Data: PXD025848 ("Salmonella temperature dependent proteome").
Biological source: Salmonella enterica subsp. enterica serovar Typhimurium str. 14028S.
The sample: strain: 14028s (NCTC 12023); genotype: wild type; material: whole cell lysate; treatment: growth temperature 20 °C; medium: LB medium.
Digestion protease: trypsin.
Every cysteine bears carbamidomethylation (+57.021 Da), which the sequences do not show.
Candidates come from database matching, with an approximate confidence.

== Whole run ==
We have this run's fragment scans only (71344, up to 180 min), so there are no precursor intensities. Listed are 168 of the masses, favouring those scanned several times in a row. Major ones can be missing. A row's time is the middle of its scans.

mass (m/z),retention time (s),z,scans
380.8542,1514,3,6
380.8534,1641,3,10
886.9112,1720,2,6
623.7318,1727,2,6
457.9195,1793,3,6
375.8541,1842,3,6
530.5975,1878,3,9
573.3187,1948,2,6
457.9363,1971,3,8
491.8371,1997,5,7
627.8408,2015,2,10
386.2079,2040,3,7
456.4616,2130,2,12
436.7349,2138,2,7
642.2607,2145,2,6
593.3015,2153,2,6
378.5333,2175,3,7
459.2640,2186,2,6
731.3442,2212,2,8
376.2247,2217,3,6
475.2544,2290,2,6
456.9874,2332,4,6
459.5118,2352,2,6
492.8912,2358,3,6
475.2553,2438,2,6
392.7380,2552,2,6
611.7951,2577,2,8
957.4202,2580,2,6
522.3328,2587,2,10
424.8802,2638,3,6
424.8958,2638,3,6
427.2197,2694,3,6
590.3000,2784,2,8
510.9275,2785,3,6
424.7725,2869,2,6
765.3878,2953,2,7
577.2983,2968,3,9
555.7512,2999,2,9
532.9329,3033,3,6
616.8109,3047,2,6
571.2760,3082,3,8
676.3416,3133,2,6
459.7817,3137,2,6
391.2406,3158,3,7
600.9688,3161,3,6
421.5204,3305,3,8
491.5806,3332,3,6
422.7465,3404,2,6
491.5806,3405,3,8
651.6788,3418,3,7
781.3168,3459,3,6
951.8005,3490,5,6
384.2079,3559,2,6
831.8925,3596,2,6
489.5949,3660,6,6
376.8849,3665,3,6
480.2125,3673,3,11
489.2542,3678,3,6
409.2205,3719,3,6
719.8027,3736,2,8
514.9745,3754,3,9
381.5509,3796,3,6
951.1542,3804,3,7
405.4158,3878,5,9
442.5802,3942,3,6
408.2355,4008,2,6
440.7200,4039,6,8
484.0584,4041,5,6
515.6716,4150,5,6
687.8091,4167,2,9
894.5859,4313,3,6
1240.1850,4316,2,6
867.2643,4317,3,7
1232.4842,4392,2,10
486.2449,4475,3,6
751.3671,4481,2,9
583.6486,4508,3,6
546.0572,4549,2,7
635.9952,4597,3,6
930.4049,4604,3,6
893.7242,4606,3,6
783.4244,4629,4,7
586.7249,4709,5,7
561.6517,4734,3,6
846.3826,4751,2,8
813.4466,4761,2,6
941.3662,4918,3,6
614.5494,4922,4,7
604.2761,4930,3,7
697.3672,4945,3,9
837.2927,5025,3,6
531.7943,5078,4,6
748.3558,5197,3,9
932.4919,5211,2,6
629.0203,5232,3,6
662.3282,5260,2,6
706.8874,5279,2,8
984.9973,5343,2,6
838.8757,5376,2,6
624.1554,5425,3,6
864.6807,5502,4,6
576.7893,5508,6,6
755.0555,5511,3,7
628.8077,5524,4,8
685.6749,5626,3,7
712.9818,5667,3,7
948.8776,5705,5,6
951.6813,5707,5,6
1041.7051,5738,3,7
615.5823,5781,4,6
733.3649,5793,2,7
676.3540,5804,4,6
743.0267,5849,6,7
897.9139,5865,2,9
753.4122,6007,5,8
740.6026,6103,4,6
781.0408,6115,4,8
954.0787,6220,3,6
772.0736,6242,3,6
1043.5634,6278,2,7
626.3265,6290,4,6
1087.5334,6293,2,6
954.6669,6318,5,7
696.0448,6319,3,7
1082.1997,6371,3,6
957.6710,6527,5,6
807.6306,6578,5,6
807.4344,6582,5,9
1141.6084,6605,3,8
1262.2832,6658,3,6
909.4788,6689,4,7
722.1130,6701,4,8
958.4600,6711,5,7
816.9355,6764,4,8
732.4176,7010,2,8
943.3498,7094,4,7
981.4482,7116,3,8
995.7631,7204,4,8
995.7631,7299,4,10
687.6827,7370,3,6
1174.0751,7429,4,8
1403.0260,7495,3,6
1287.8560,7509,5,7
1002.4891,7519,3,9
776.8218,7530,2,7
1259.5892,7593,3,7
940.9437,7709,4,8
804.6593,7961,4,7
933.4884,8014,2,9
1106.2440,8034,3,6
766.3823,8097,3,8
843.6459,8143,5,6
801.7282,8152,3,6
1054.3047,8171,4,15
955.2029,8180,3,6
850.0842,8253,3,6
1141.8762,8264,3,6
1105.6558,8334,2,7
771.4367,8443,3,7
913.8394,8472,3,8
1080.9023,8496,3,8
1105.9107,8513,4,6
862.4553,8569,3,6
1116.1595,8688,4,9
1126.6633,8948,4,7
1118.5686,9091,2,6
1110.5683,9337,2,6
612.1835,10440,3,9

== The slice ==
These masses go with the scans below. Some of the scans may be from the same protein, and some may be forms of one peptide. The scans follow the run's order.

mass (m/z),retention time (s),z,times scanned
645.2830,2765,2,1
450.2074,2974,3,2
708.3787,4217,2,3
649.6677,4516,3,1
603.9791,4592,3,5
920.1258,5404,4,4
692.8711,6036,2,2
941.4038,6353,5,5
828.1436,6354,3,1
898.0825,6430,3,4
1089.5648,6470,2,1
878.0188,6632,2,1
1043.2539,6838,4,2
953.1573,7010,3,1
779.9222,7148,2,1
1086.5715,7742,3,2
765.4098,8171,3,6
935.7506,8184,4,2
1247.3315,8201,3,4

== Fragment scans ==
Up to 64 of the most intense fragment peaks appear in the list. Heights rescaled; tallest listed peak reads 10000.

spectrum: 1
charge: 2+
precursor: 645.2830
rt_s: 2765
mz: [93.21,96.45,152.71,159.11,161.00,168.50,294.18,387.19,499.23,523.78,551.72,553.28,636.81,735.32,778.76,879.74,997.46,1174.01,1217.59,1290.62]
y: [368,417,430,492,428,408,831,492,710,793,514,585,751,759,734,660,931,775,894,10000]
Peak assignments:
- y5, 553.28
ID: MAENQYYGTGR
Estimated confidence: 0.60
Lower-ranked matches: -
Protein: Small ribosomal subunit protein uS9 (rpsI, P66643), if the peptide is right

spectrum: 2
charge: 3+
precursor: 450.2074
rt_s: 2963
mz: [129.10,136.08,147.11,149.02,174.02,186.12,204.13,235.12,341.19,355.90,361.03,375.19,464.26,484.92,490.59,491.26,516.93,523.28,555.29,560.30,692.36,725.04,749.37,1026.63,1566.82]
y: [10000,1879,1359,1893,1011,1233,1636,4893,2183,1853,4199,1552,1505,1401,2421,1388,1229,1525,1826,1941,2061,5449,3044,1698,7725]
Peak assignments: -
ID: unassigned
Seems to contain ions of: TKPHVNVGTIGHVDHGK (4+), giving y1 147.11, y2 204.13, y3 341.19, b4 464.26, y5 555.29, y7 749.37, y15 1566.82

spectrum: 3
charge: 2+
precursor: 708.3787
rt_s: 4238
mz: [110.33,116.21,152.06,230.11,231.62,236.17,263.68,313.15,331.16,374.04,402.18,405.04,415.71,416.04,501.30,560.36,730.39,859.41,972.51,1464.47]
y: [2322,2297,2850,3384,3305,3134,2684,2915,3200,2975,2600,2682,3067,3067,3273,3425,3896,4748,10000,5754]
Peak assignments:
- y7, 730.39
- y8 +E, 859.41
- y9 +L, 972.51
- b2 +TQ, 230.11
- b3 +T, 331.16
- b3-H2O, 313.15
ID: TQTILEAQGEVAR
Estimated confidence: 0.90
Lower-ranked matches: -
Protein: Protein HflK (hflK, A0A0F6BAM7)

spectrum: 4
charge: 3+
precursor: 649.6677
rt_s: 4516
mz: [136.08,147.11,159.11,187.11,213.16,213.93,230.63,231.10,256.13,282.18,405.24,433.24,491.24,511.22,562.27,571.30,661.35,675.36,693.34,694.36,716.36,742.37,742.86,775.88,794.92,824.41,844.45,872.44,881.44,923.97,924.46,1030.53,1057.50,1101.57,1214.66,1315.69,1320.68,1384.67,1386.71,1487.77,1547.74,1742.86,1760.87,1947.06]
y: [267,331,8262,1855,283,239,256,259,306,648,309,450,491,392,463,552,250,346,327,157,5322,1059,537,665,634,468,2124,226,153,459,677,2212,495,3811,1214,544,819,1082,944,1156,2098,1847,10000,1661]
Peak assignments:
- y1 +K, 147.11
- y4 +TGQ, 433.24
- y5 +E, 562.27
- y7 +PG, 716.36
- y8 +K, 844.45
- y9 +W, 1030.53
- y10 +A, 1101.57
- y11 +L, 1214.66
- y12 +T, 1315.69
- y13 +A, 1386.71
- y14 +T, 1487.77
- y15 2+ +T, 794.92
- y17 +GD, 1760.87
- b2 +SV, 187.11
- y17-H2O, 1742.86
- y17-NH3 2+, 872.44
- a2, 159.11
- int(ET), 231.10
ID: SVGDTTATLAWKPGETGQK
Estimated confidence: 0.99
Lower-ranked matches: -
Protein: Major tail-like protein (STM14_3180, A0A0F6B520)

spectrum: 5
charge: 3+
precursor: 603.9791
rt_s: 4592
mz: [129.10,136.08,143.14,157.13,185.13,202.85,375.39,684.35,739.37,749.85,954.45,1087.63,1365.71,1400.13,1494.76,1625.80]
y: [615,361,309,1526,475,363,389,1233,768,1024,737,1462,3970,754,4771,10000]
Peak assignments:
- y9, 1087.63
- y11 +YD, 1365.71
- y12 +E, 1494.76
- y13 +M, 1625.80
- b2 +AL, 185.13
- y1-H2O, 129.10
- y12-NH3 2+, 739.37
- a2, 157.13
- immonium Y, 136.08
ID: ALMEYDESLRGELRK
Estimated confidence: 0.90
Lower-ranked matches: -
Protein: Small ribosomal subunit protein uS9 (rpsI, P66643)

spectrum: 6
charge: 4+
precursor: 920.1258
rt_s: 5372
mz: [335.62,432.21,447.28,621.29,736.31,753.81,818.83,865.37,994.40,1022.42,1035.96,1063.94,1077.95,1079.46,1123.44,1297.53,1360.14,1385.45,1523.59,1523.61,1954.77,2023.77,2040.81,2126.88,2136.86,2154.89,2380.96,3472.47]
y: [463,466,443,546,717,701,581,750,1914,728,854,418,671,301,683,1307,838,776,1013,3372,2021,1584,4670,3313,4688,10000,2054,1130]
Peak assignments:
- y5, 621.29
- y6 +D, 736.31
- y7 +E, 865.37
- y8 +E, 994.40
- y9 +E, 1123.44
- y11 +SS, 1297.53
- y13 +PE, 1523.61
- b12 2+, 753.81
- b16, 1954.77
- b18 +SL, 2154.89
- b18 2+, 1077.95
- b20 +PE, 2380.96
- b17-H2O, 2023.77
- b18-H2O, 2136.86
- a18, 2126.88
ID: SCACTTCHCIVREGFDSLPESSEEEDDMLDK
Estimated confidence: 0.90
Lower-ranked matches: -
Protein: 2Fe-2S ferredoxin (fdx, A0A0F6B4V3)

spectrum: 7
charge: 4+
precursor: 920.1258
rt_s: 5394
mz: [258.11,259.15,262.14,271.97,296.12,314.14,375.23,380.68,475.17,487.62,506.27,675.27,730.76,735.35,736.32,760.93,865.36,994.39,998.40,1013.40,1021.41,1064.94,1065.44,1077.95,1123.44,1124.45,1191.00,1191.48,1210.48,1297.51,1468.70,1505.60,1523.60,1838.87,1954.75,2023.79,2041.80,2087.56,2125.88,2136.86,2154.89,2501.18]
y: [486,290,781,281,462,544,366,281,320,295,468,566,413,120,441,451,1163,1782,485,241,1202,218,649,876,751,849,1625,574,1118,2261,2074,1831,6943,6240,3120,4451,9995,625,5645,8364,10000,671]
Same precursor as scan 6 and at about the same time. Shared peaks include that scan's b18, b18 2+, y6, y7, y8, y9, y11 and y13.
Peak assignments:
- y2 +DK, 262.14
- y3 +L, 375.23
- y4 +M, 506.27
- y6 +DD, 736.32
- y7 +E, 865.36
- y8 +E, 994.39
- y9 +E, 1123.44
- y10 +S, 1210.48
- y11 +S, 1297.51
- y13 +PE, 1523.60
- b16, 1954.75
- b17 +S, 2041.80
- b17 2+, 1021.41
- b18 +L, 2154.89
- b18 2+, 1077.95
- b20 2+ +PE, 1191.00
- y13-H2O, 1505.60
- y18-NH3 2+, 1013.40
- b17-H2O, 2023.79
- b18-H2O, 2136.86
- int(PES), 314.14
- int(SEEE), 475.17
ID: SCACTTCHCIVREGFDSLPESSEEEDDMLDK
Estimated confidence: 0.90
Lower-ranked matches: -
Protein: 2Fe-2S ferredoxin (fdx, A0A0F6B4V3)

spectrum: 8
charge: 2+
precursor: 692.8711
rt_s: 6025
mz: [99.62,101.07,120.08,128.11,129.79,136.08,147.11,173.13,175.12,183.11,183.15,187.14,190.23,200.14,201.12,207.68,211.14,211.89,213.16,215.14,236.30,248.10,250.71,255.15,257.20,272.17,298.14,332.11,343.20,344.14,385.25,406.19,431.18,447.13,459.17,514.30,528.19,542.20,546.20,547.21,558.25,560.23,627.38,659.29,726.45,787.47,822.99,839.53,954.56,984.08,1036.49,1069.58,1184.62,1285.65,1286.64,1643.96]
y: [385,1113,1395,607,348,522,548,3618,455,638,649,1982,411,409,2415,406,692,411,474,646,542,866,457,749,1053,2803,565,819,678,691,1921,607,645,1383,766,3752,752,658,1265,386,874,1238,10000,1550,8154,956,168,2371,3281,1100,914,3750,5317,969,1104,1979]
Peak assignments:
- y1 +R, 175.12
- y2 +P, 272.17
- y3 +I, 385.25
- y4 +E, 514.30
- y5 +I, 627.38
- y6 +V, 726.45
- y7 +L, 839.53
- y8 +D, 954.56
- y9 +D, 1069.58
- y10 +D, 1184.62
- y11 +T, 1285.65
- b2 +VT, 201.12
- b4 +DD, 431.18
- b5 +D, 546.20
- b6 +L, 659.29
- y2-NH3, 255.15
- b2-H2O, 183.11
- b3-H2O, 298.14
- b5-H2O, 528.19
- a2, 173.13
- int(IP-CO), 183.15
- int(IP), 211.14
- int(LV), 213.16
- int(TDD), 332.11
- int(DDL), 344.14
- int(TDDD), 447.13
- int(DDDL), 459.17
ID: VTDDDLVIEIPR
Estimated confidence: 0.99
Lower-ranked matches: -
Protein: 2Fe-2S ferredoxin (fdx, A0A0F6B4V3)

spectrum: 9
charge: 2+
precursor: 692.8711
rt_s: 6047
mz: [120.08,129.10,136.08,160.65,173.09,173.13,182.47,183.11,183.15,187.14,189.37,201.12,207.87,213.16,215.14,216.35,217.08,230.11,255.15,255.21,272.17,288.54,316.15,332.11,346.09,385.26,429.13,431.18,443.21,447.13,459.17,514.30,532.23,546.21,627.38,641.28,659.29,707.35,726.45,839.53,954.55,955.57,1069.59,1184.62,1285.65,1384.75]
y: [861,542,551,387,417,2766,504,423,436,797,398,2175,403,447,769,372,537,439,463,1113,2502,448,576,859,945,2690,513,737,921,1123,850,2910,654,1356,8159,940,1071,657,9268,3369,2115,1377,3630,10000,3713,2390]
The same precursor as scan 8 and at about the same time. Shared peaks include that scan's y3, y4, y5, y6, y7, y9, y10 and y11.
Peak assignments:
- y2 +PR, 272.17
- y3 +I, 385.26
- y4 +E, 514.30
- y5 +I, 627.38
- y6 +V, 726.45
- y7 +L, 839.53
- y9 +DD, 1069.59
- y10 +D, 1184.62
- y11 +T, 1285.65
- b2 +VT, 201.12
- b3 +D, 316.15
- b4 +D, 431.18
- b5 +D, 546.21
- b6 +L, 659.29
- y2-NH3, 255.15
- b2-H2O, 183.11
- b6-H2O, 641.28
- a2, 173.13
- int(LV), 213.16
- int(TD), 217.08
- int(TDD), 332.11
- int(DDD), 346.09
- int(DDLV), 443.21
- int(TDDD), 447.13
- int(DDDL), 459.17
ID: VTDDDLVIEIPR
Estimated confidence: 0.99
Lower-ranked matches: -
Protein: 2Fe-2S ferredoxin (fdx, A0A0F6B4V3)

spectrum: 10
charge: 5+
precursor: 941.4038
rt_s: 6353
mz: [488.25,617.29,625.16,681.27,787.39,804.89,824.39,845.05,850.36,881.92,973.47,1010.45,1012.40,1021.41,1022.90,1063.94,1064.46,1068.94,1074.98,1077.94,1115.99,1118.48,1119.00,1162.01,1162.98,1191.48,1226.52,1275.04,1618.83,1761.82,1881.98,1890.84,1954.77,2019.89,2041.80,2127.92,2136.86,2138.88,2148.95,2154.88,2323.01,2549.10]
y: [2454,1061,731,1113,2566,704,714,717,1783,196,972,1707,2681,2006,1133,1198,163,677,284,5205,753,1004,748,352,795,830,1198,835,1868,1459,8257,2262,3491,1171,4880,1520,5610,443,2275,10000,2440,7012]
Against scan 6, the neutral mass is about 1025.51 Da heavier. Shared peaks include that scan's b16, b18 and b18 2+. Moved by the same mass: scan 6's y6 to 1761.82 (y15 here), y7 to 1890.84 (y16 here), y8 to 2019.89 (y17 here), y9 to 2148.95 (y18 here), y11 to 2323.01 (y20 here).
Peak assignments:
- y4, 488.25
- y5 +E, 617.29
- y7 +GL, 787.39
- y8 +W, 973.47
- y15, 1761.82
- y16 +E, 1890.84
- y17 +E, 2019.89
- y17 2+, 1010.45
- y18 +E, 2148.95
- y18 2+, 1074.98
- y19 2+ +S, 1118.48
- y20 +S, 2323.01
- y20 2+, 1162.01
- y21 2+ +E, 1226.52
- y22 +P, 2549.10
- y22 2+, 1275.04
- y22 3+, 850.36
- b16, 1954.77
- b17 +S, 2041.80
- b17 2+, 1021.41
- b17 3+, 681.27
- b18 +L, 2154.88
- b18 2+, 1077.94
- b17-H2O 2+, 1012.40
- b18-H2O, 2136.86
- b18-H2O 2+, 1068.94
ID: SCACTTCHCIVREGFDSLPESSEEEDDMLDKAWGLEPESR
Estimated confidence: 0.90
Lower-ranked matches: -
Protein: 2Fe-2S ferredoxin (fdx, A0A0F6B4V3)

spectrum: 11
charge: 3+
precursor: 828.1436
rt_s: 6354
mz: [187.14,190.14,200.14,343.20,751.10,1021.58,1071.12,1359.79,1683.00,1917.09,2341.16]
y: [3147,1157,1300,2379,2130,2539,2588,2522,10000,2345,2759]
Peak assignments:
- y13, 1359.79
- y16 +PLI, 1683.00
- b3 +TLQ, 343.20
- a2, 187.14
ID: TLQVATADPLIATVTLKDNVATVK
Estimated confidence: 0.60
Lower-ranked matches: -
Protein: Major tail-like protein (STM14_3180, A0A0F6B520), if the peptide is right

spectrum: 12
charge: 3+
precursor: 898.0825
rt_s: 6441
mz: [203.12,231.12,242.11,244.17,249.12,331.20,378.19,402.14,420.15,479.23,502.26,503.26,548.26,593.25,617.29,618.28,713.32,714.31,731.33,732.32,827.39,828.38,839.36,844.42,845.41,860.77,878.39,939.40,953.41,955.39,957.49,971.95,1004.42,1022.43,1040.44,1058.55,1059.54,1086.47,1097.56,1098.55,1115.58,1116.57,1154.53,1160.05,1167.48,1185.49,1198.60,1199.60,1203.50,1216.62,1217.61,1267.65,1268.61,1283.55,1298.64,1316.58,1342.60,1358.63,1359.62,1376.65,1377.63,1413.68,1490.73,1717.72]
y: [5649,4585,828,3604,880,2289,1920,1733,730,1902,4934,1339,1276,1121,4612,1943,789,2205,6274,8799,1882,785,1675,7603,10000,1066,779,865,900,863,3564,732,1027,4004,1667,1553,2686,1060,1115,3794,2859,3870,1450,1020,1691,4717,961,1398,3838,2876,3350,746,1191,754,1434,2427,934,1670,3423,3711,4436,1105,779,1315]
Peak assignments: -
ID: unknown

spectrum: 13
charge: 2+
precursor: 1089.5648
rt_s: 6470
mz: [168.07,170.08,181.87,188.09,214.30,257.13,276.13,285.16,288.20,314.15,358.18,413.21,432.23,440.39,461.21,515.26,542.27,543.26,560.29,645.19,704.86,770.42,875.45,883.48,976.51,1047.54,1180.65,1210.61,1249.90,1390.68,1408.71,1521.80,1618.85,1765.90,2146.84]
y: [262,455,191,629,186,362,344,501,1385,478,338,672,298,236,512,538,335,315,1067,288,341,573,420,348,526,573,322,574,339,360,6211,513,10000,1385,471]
Peak assignments:
- y2 +LR, 288.20
- y9, 875.45
- y10 +T, 976.51
- y11 +A, 1047.54
- y12 +Y, 1210.61
- y14 +PT, 1408.71
- y14 2+, 704.86
- y15 +L, 1521.80
- y16 +P, 1618.85
- y17 +F, 1765.90
- b3 +VGQ, 285.16
- b4 +Q, 413.21
- b5 +F, 560.29
- b7 +PL, 770.42
- b13, 1390.68
- y11-H2O 2+, 515.26
- b5-H2O, 542.27
- b5-NH3, 543.26
- int(QQ), 257.13
- int(QF), 276.13
- int(GQQ), 314.15
- int(GQQF), 461.21
ID: VGQQFPLPTYATSGSAGLDLR
Estimated confidence: 0.99
Lower-ranked matches: -
Protein: Deoxyuridine 5'-triphosphate nucleotidohydrolase (dut, P64008)

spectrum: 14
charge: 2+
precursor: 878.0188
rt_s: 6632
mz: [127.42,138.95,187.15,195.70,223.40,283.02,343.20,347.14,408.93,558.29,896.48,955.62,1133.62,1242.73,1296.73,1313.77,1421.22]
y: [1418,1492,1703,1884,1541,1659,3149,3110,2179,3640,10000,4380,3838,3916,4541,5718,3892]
Peak assignments:
- y9, 955.62
- y12 +TAD, 1242.73
- y13 +A, 1313.77
- b3 +TLQ, 343.20
- y13-NH3, 1296.73
- a2, 187.15
ID: TLQVATADPLIATVTLK
Estimated confidence: 0.90
Lower-ranked matches: -
Protein: Major tail-like protein (STM14_3180, A0A0F6B520)

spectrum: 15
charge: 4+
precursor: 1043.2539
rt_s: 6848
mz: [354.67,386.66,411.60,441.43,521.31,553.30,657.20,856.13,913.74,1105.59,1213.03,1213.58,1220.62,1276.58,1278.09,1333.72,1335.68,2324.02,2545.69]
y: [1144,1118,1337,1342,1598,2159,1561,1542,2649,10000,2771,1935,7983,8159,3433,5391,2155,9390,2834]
Peak assignments:
- y4, 521.31
- y10, 1105.59
- y10 2+, 553.30
- y11 +D, 1220.62
- b23 2+, 1276.58
ID: SYPQHTIITEESGEHVGTDQDVQWVIDPLDGTTNFIK
Estimated confidence: 0.60
Lower-ranked matches: -
Protein: Nus factor SuhB (suhB, A0A0F6B4W4), if the peptide is right

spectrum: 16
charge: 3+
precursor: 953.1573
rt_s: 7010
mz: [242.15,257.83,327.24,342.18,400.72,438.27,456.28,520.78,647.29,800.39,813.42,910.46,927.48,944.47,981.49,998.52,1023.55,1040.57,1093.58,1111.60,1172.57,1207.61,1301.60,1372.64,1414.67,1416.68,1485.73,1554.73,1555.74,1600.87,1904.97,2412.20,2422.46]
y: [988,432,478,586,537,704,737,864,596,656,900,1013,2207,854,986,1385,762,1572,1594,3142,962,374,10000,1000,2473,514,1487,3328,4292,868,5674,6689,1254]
Peak assignments:
- b3 +IGA, 242.15
- b5 +IT, 456.28
- b9, 927.48
- b10 +L, 1040.57
- b11 +A, 1111.60
- b22, 2412.20
- b5-H2O, 438.27
- b9-NH3, 910.46
- b10-NH3, 1023.55
- b11-H2O, 1093.58
ID: IGAITLDENLAPGEYRPLTEEEIASVG
Estimated confidence: 0.90
Lower-ranked matches: -
Protein: Ribosomal small subunit pseudouridine synthase A (rsuA, P65840)

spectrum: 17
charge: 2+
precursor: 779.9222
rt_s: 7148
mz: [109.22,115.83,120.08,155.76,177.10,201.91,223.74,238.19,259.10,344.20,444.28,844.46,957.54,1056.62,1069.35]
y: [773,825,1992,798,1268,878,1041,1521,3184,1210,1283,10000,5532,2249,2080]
Peak assignments:
- y7, 844.46
- y8 +L, 957.54
- y9 +V, 1056.62
- b3 +SGN, 259.10
ID: SGNLMVLPLDQMLK
Estimated confidence: 0.90
Lower-ranked matches: -
Protein: Protein HflK (hflK, A0A0F6BAM7)

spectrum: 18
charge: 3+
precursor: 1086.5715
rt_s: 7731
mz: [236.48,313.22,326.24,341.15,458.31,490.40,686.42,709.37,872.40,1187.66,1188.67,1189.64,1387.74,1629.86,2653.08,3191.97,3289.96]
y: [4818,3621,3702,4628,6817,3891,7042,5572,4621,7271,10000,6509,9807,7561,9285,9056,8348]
Peak assignments:
- y4, 458.31
- y6 +LD, 686.42
- y11, 1187.66
- y13 +AE, 1387.74
- y15 +LE, 1629.86
- b3 +IVI, 326.24
- b10, 1189.64
- int(PDGA), 341.15
- y11 iso1, 1188.67
ID: IVILPHQDLCPDGAVLEAETGETILDVALR
Estimated confidence: 0.60
Lower-ranked matches: -
Protein: 2Fe-2S ferredoxin (fdx, A0A0F6B4V3), if the peptide is right

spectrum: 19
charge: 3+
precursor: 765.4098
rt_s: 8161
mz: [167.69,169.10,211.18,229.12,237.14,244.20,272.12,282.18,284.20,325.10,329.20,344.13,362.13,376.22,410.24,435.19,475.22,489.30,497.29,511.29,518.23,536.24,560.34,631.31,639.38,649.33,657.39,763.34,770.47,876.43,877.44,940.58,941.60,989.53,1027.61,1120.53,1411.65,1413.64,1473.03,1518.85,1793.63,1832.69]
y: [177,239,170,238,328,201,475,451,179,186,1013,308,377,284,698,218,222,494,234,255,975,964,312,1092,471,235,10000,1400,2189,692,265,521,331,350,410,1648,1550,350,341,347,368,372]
Peak assignments:
- y6, 657.39
- y6 2+, 329.20
- b5, 631.31
ID: [-17.0265]-QSLYRLELIDPNDPQVIAAR
Estimated confidence: 0.40
Lower-ranked matches: -
Protein: Cellulose synthase operon protein C (bcsC, Q8ZLB8), if the peptide is right

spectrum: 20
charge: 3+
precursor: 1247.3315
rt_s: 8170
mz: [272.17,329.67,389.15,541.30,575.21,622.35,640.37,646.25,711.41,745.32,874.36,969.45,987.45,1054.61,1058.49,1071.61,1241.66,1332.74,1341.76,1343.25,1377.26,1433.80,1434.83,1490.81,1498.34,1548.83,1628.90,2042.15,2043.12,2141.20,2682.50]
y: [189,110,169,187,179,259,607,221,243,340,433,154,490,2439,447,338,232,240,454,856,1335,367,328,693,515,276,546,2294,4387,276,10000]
Peak assignments:
- y2 +PR, 272.17
- y10, 1054.61
- y14, 1490.81
- y20, 2043.12
- y21 2+ +V, 1071.61
- y27, 2682.50
- y27 2+, 1341.76
- y28 2+ +A, 1377.26
- y29 2+ +L, 1433.80
- y30 2+ +E, 1498.34
- b5, 575.21
- b6 +A, 646.25
- b7 +V, 745.32
- b8 +E, 874.36
- b9 +L, 987.45
- b10 +A, 1058.49
- y27-H2O 2+, 1332.74
- b9-H2O, 969.45
- parent-NH3 3+, 1241.66
- int(CLD), 389.15
- int(PGATTL), 541.30
ID: ACLDDAVELAPGATTLVPTGLAIHIADPSLAAVMLPR
Estimated confidence: 0.90
Lower-ranked matches: -
Protein: Deoxyuridine 5'-triphosphate nucleotidohydrolase (dut, P64008)

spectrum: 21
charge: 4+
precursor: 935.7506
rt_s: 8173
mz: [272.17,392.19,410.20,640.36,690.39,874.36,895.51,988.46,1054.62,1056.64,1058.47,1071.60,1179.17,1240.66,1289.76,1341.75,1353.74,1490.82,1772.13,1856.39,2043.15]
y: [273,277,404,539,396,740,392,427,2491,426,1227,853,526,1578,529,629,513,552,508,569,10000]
The same neutral mass as scan 20, in a different charge state and at about the same time. The peaks in common include scan 20's b8, b10, y2, y10, y14, y20, y21 2+ and y27 2+.
Peak assignments:
- y2 +PR, 272.17
- y10, 1054.62
- y12 +AD, 1240.66
- y13 +I, 1353.74
- y14 +H, 1490.82
- y20, 2043.15
- y21 2+ +V, 1071.60
- y27 2+, 1341.75
- b8, 874.36
- b10 +LA, 1058.47
ID: ACLDDAVELAPGATTLVPTGLAIHIADPSLAAVMLPR
Estimated confidence: 0.90
Lower-ranked matches: -
Protein: Deoxyuridine 5'-triphosphate nucleotidohydrolase (dut, P64008)

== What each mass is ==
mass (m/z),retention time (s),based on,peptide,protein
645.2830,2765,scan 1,MAENQYYGTGR (uncertain),"rpsI, if the peptide is right"
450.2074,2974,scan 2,not assigned,-
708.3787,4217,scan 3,TQTILEAQGEVAR,hflK
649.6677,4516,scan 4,SVGDTTATLAWKPGETGQK,Major tail-like protein (A0A0F6B520)
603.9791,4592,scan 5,ALMEYDESLRGELRK,rpsI
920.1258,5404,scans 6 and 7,SCACTTCHCIVREGFDSLPESSEEEDDMLDK,fdx
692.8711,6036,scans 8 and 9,VTDDDLVIEIPR,fdx
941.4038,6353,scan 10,SCACTTCHCIVREGFDSLPESSEEEDDMLDKAWGLEPESR,fdx
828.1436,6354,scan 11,TLQVATADPLIATVTLKDNVATVK (uncertain),"Major tail-like protein (A0A0F6B520), if the peptide is right"
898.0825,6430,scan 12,not assigned,-
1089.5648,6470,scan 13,VGQQFPLPTYATSGSAGLDLR,dut
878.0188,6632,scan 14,TLQVATADPLIATVTLK,Major tail-like protein (A0A0F6B520)
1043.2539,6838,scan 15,SYPQHTIITEESGEHVGTDQDVQWVIDPLDGTTNFIK (uncertain),"suhB, if the peptide is right"
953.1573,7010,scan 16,IGAITLDENLAPGEYRPLTEEEIASVG,rsuA
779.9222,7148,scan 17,SGNLMVLPLDQMLK,hflK
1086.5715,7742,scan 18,IVILPHQDLCPDGAVLEAETGETILDVALR (uncertain),"fdx, if the peptide is right"
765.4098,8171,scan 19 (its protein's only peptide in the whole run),[-17.0265]-QSLYRLELIDPNDPQVIAAR (only a guess),"bcsC, if the peptide is right (rests on one peptide)"
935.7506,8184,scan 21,ACLDDAVELAPGATTLVPTGLAIHIADPSLAAVMLPR,dut
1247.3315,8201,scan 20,ACLDDAVELAPGATTLVPTGLAIHIADPSLAAVMLPR,dut

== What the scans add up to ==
- Scans 3 and 17: 2 peptides of Protein HflK (hflK, A0A0F6BAM7). These scans cover residues 295-307 and 347-360 of its 419 residues.
- Scans 4 and 14: 2 peptides of Major tail-like protein (STM14_3180, A0A0F6B520). These scans cover residues 77-95 and 196-212 of its 248 residues. Scan 11 may belong here too.
- Scans 6, 7, 8, 9 and 10: 3 peptides of 2Fe-2S ferredoxin (fdx, A0A0F6B4V3). These scans cover residues 45-84 and 91-102 of its 111 residues. Scan 18 may belong here too.
- Scans 13, 20 and 21: 2 peptides of Deoxyuridine 5'-triphosphate nucleotidohydrolase (dut, P64008). These scans cover residues 13-70 of its 151 residues.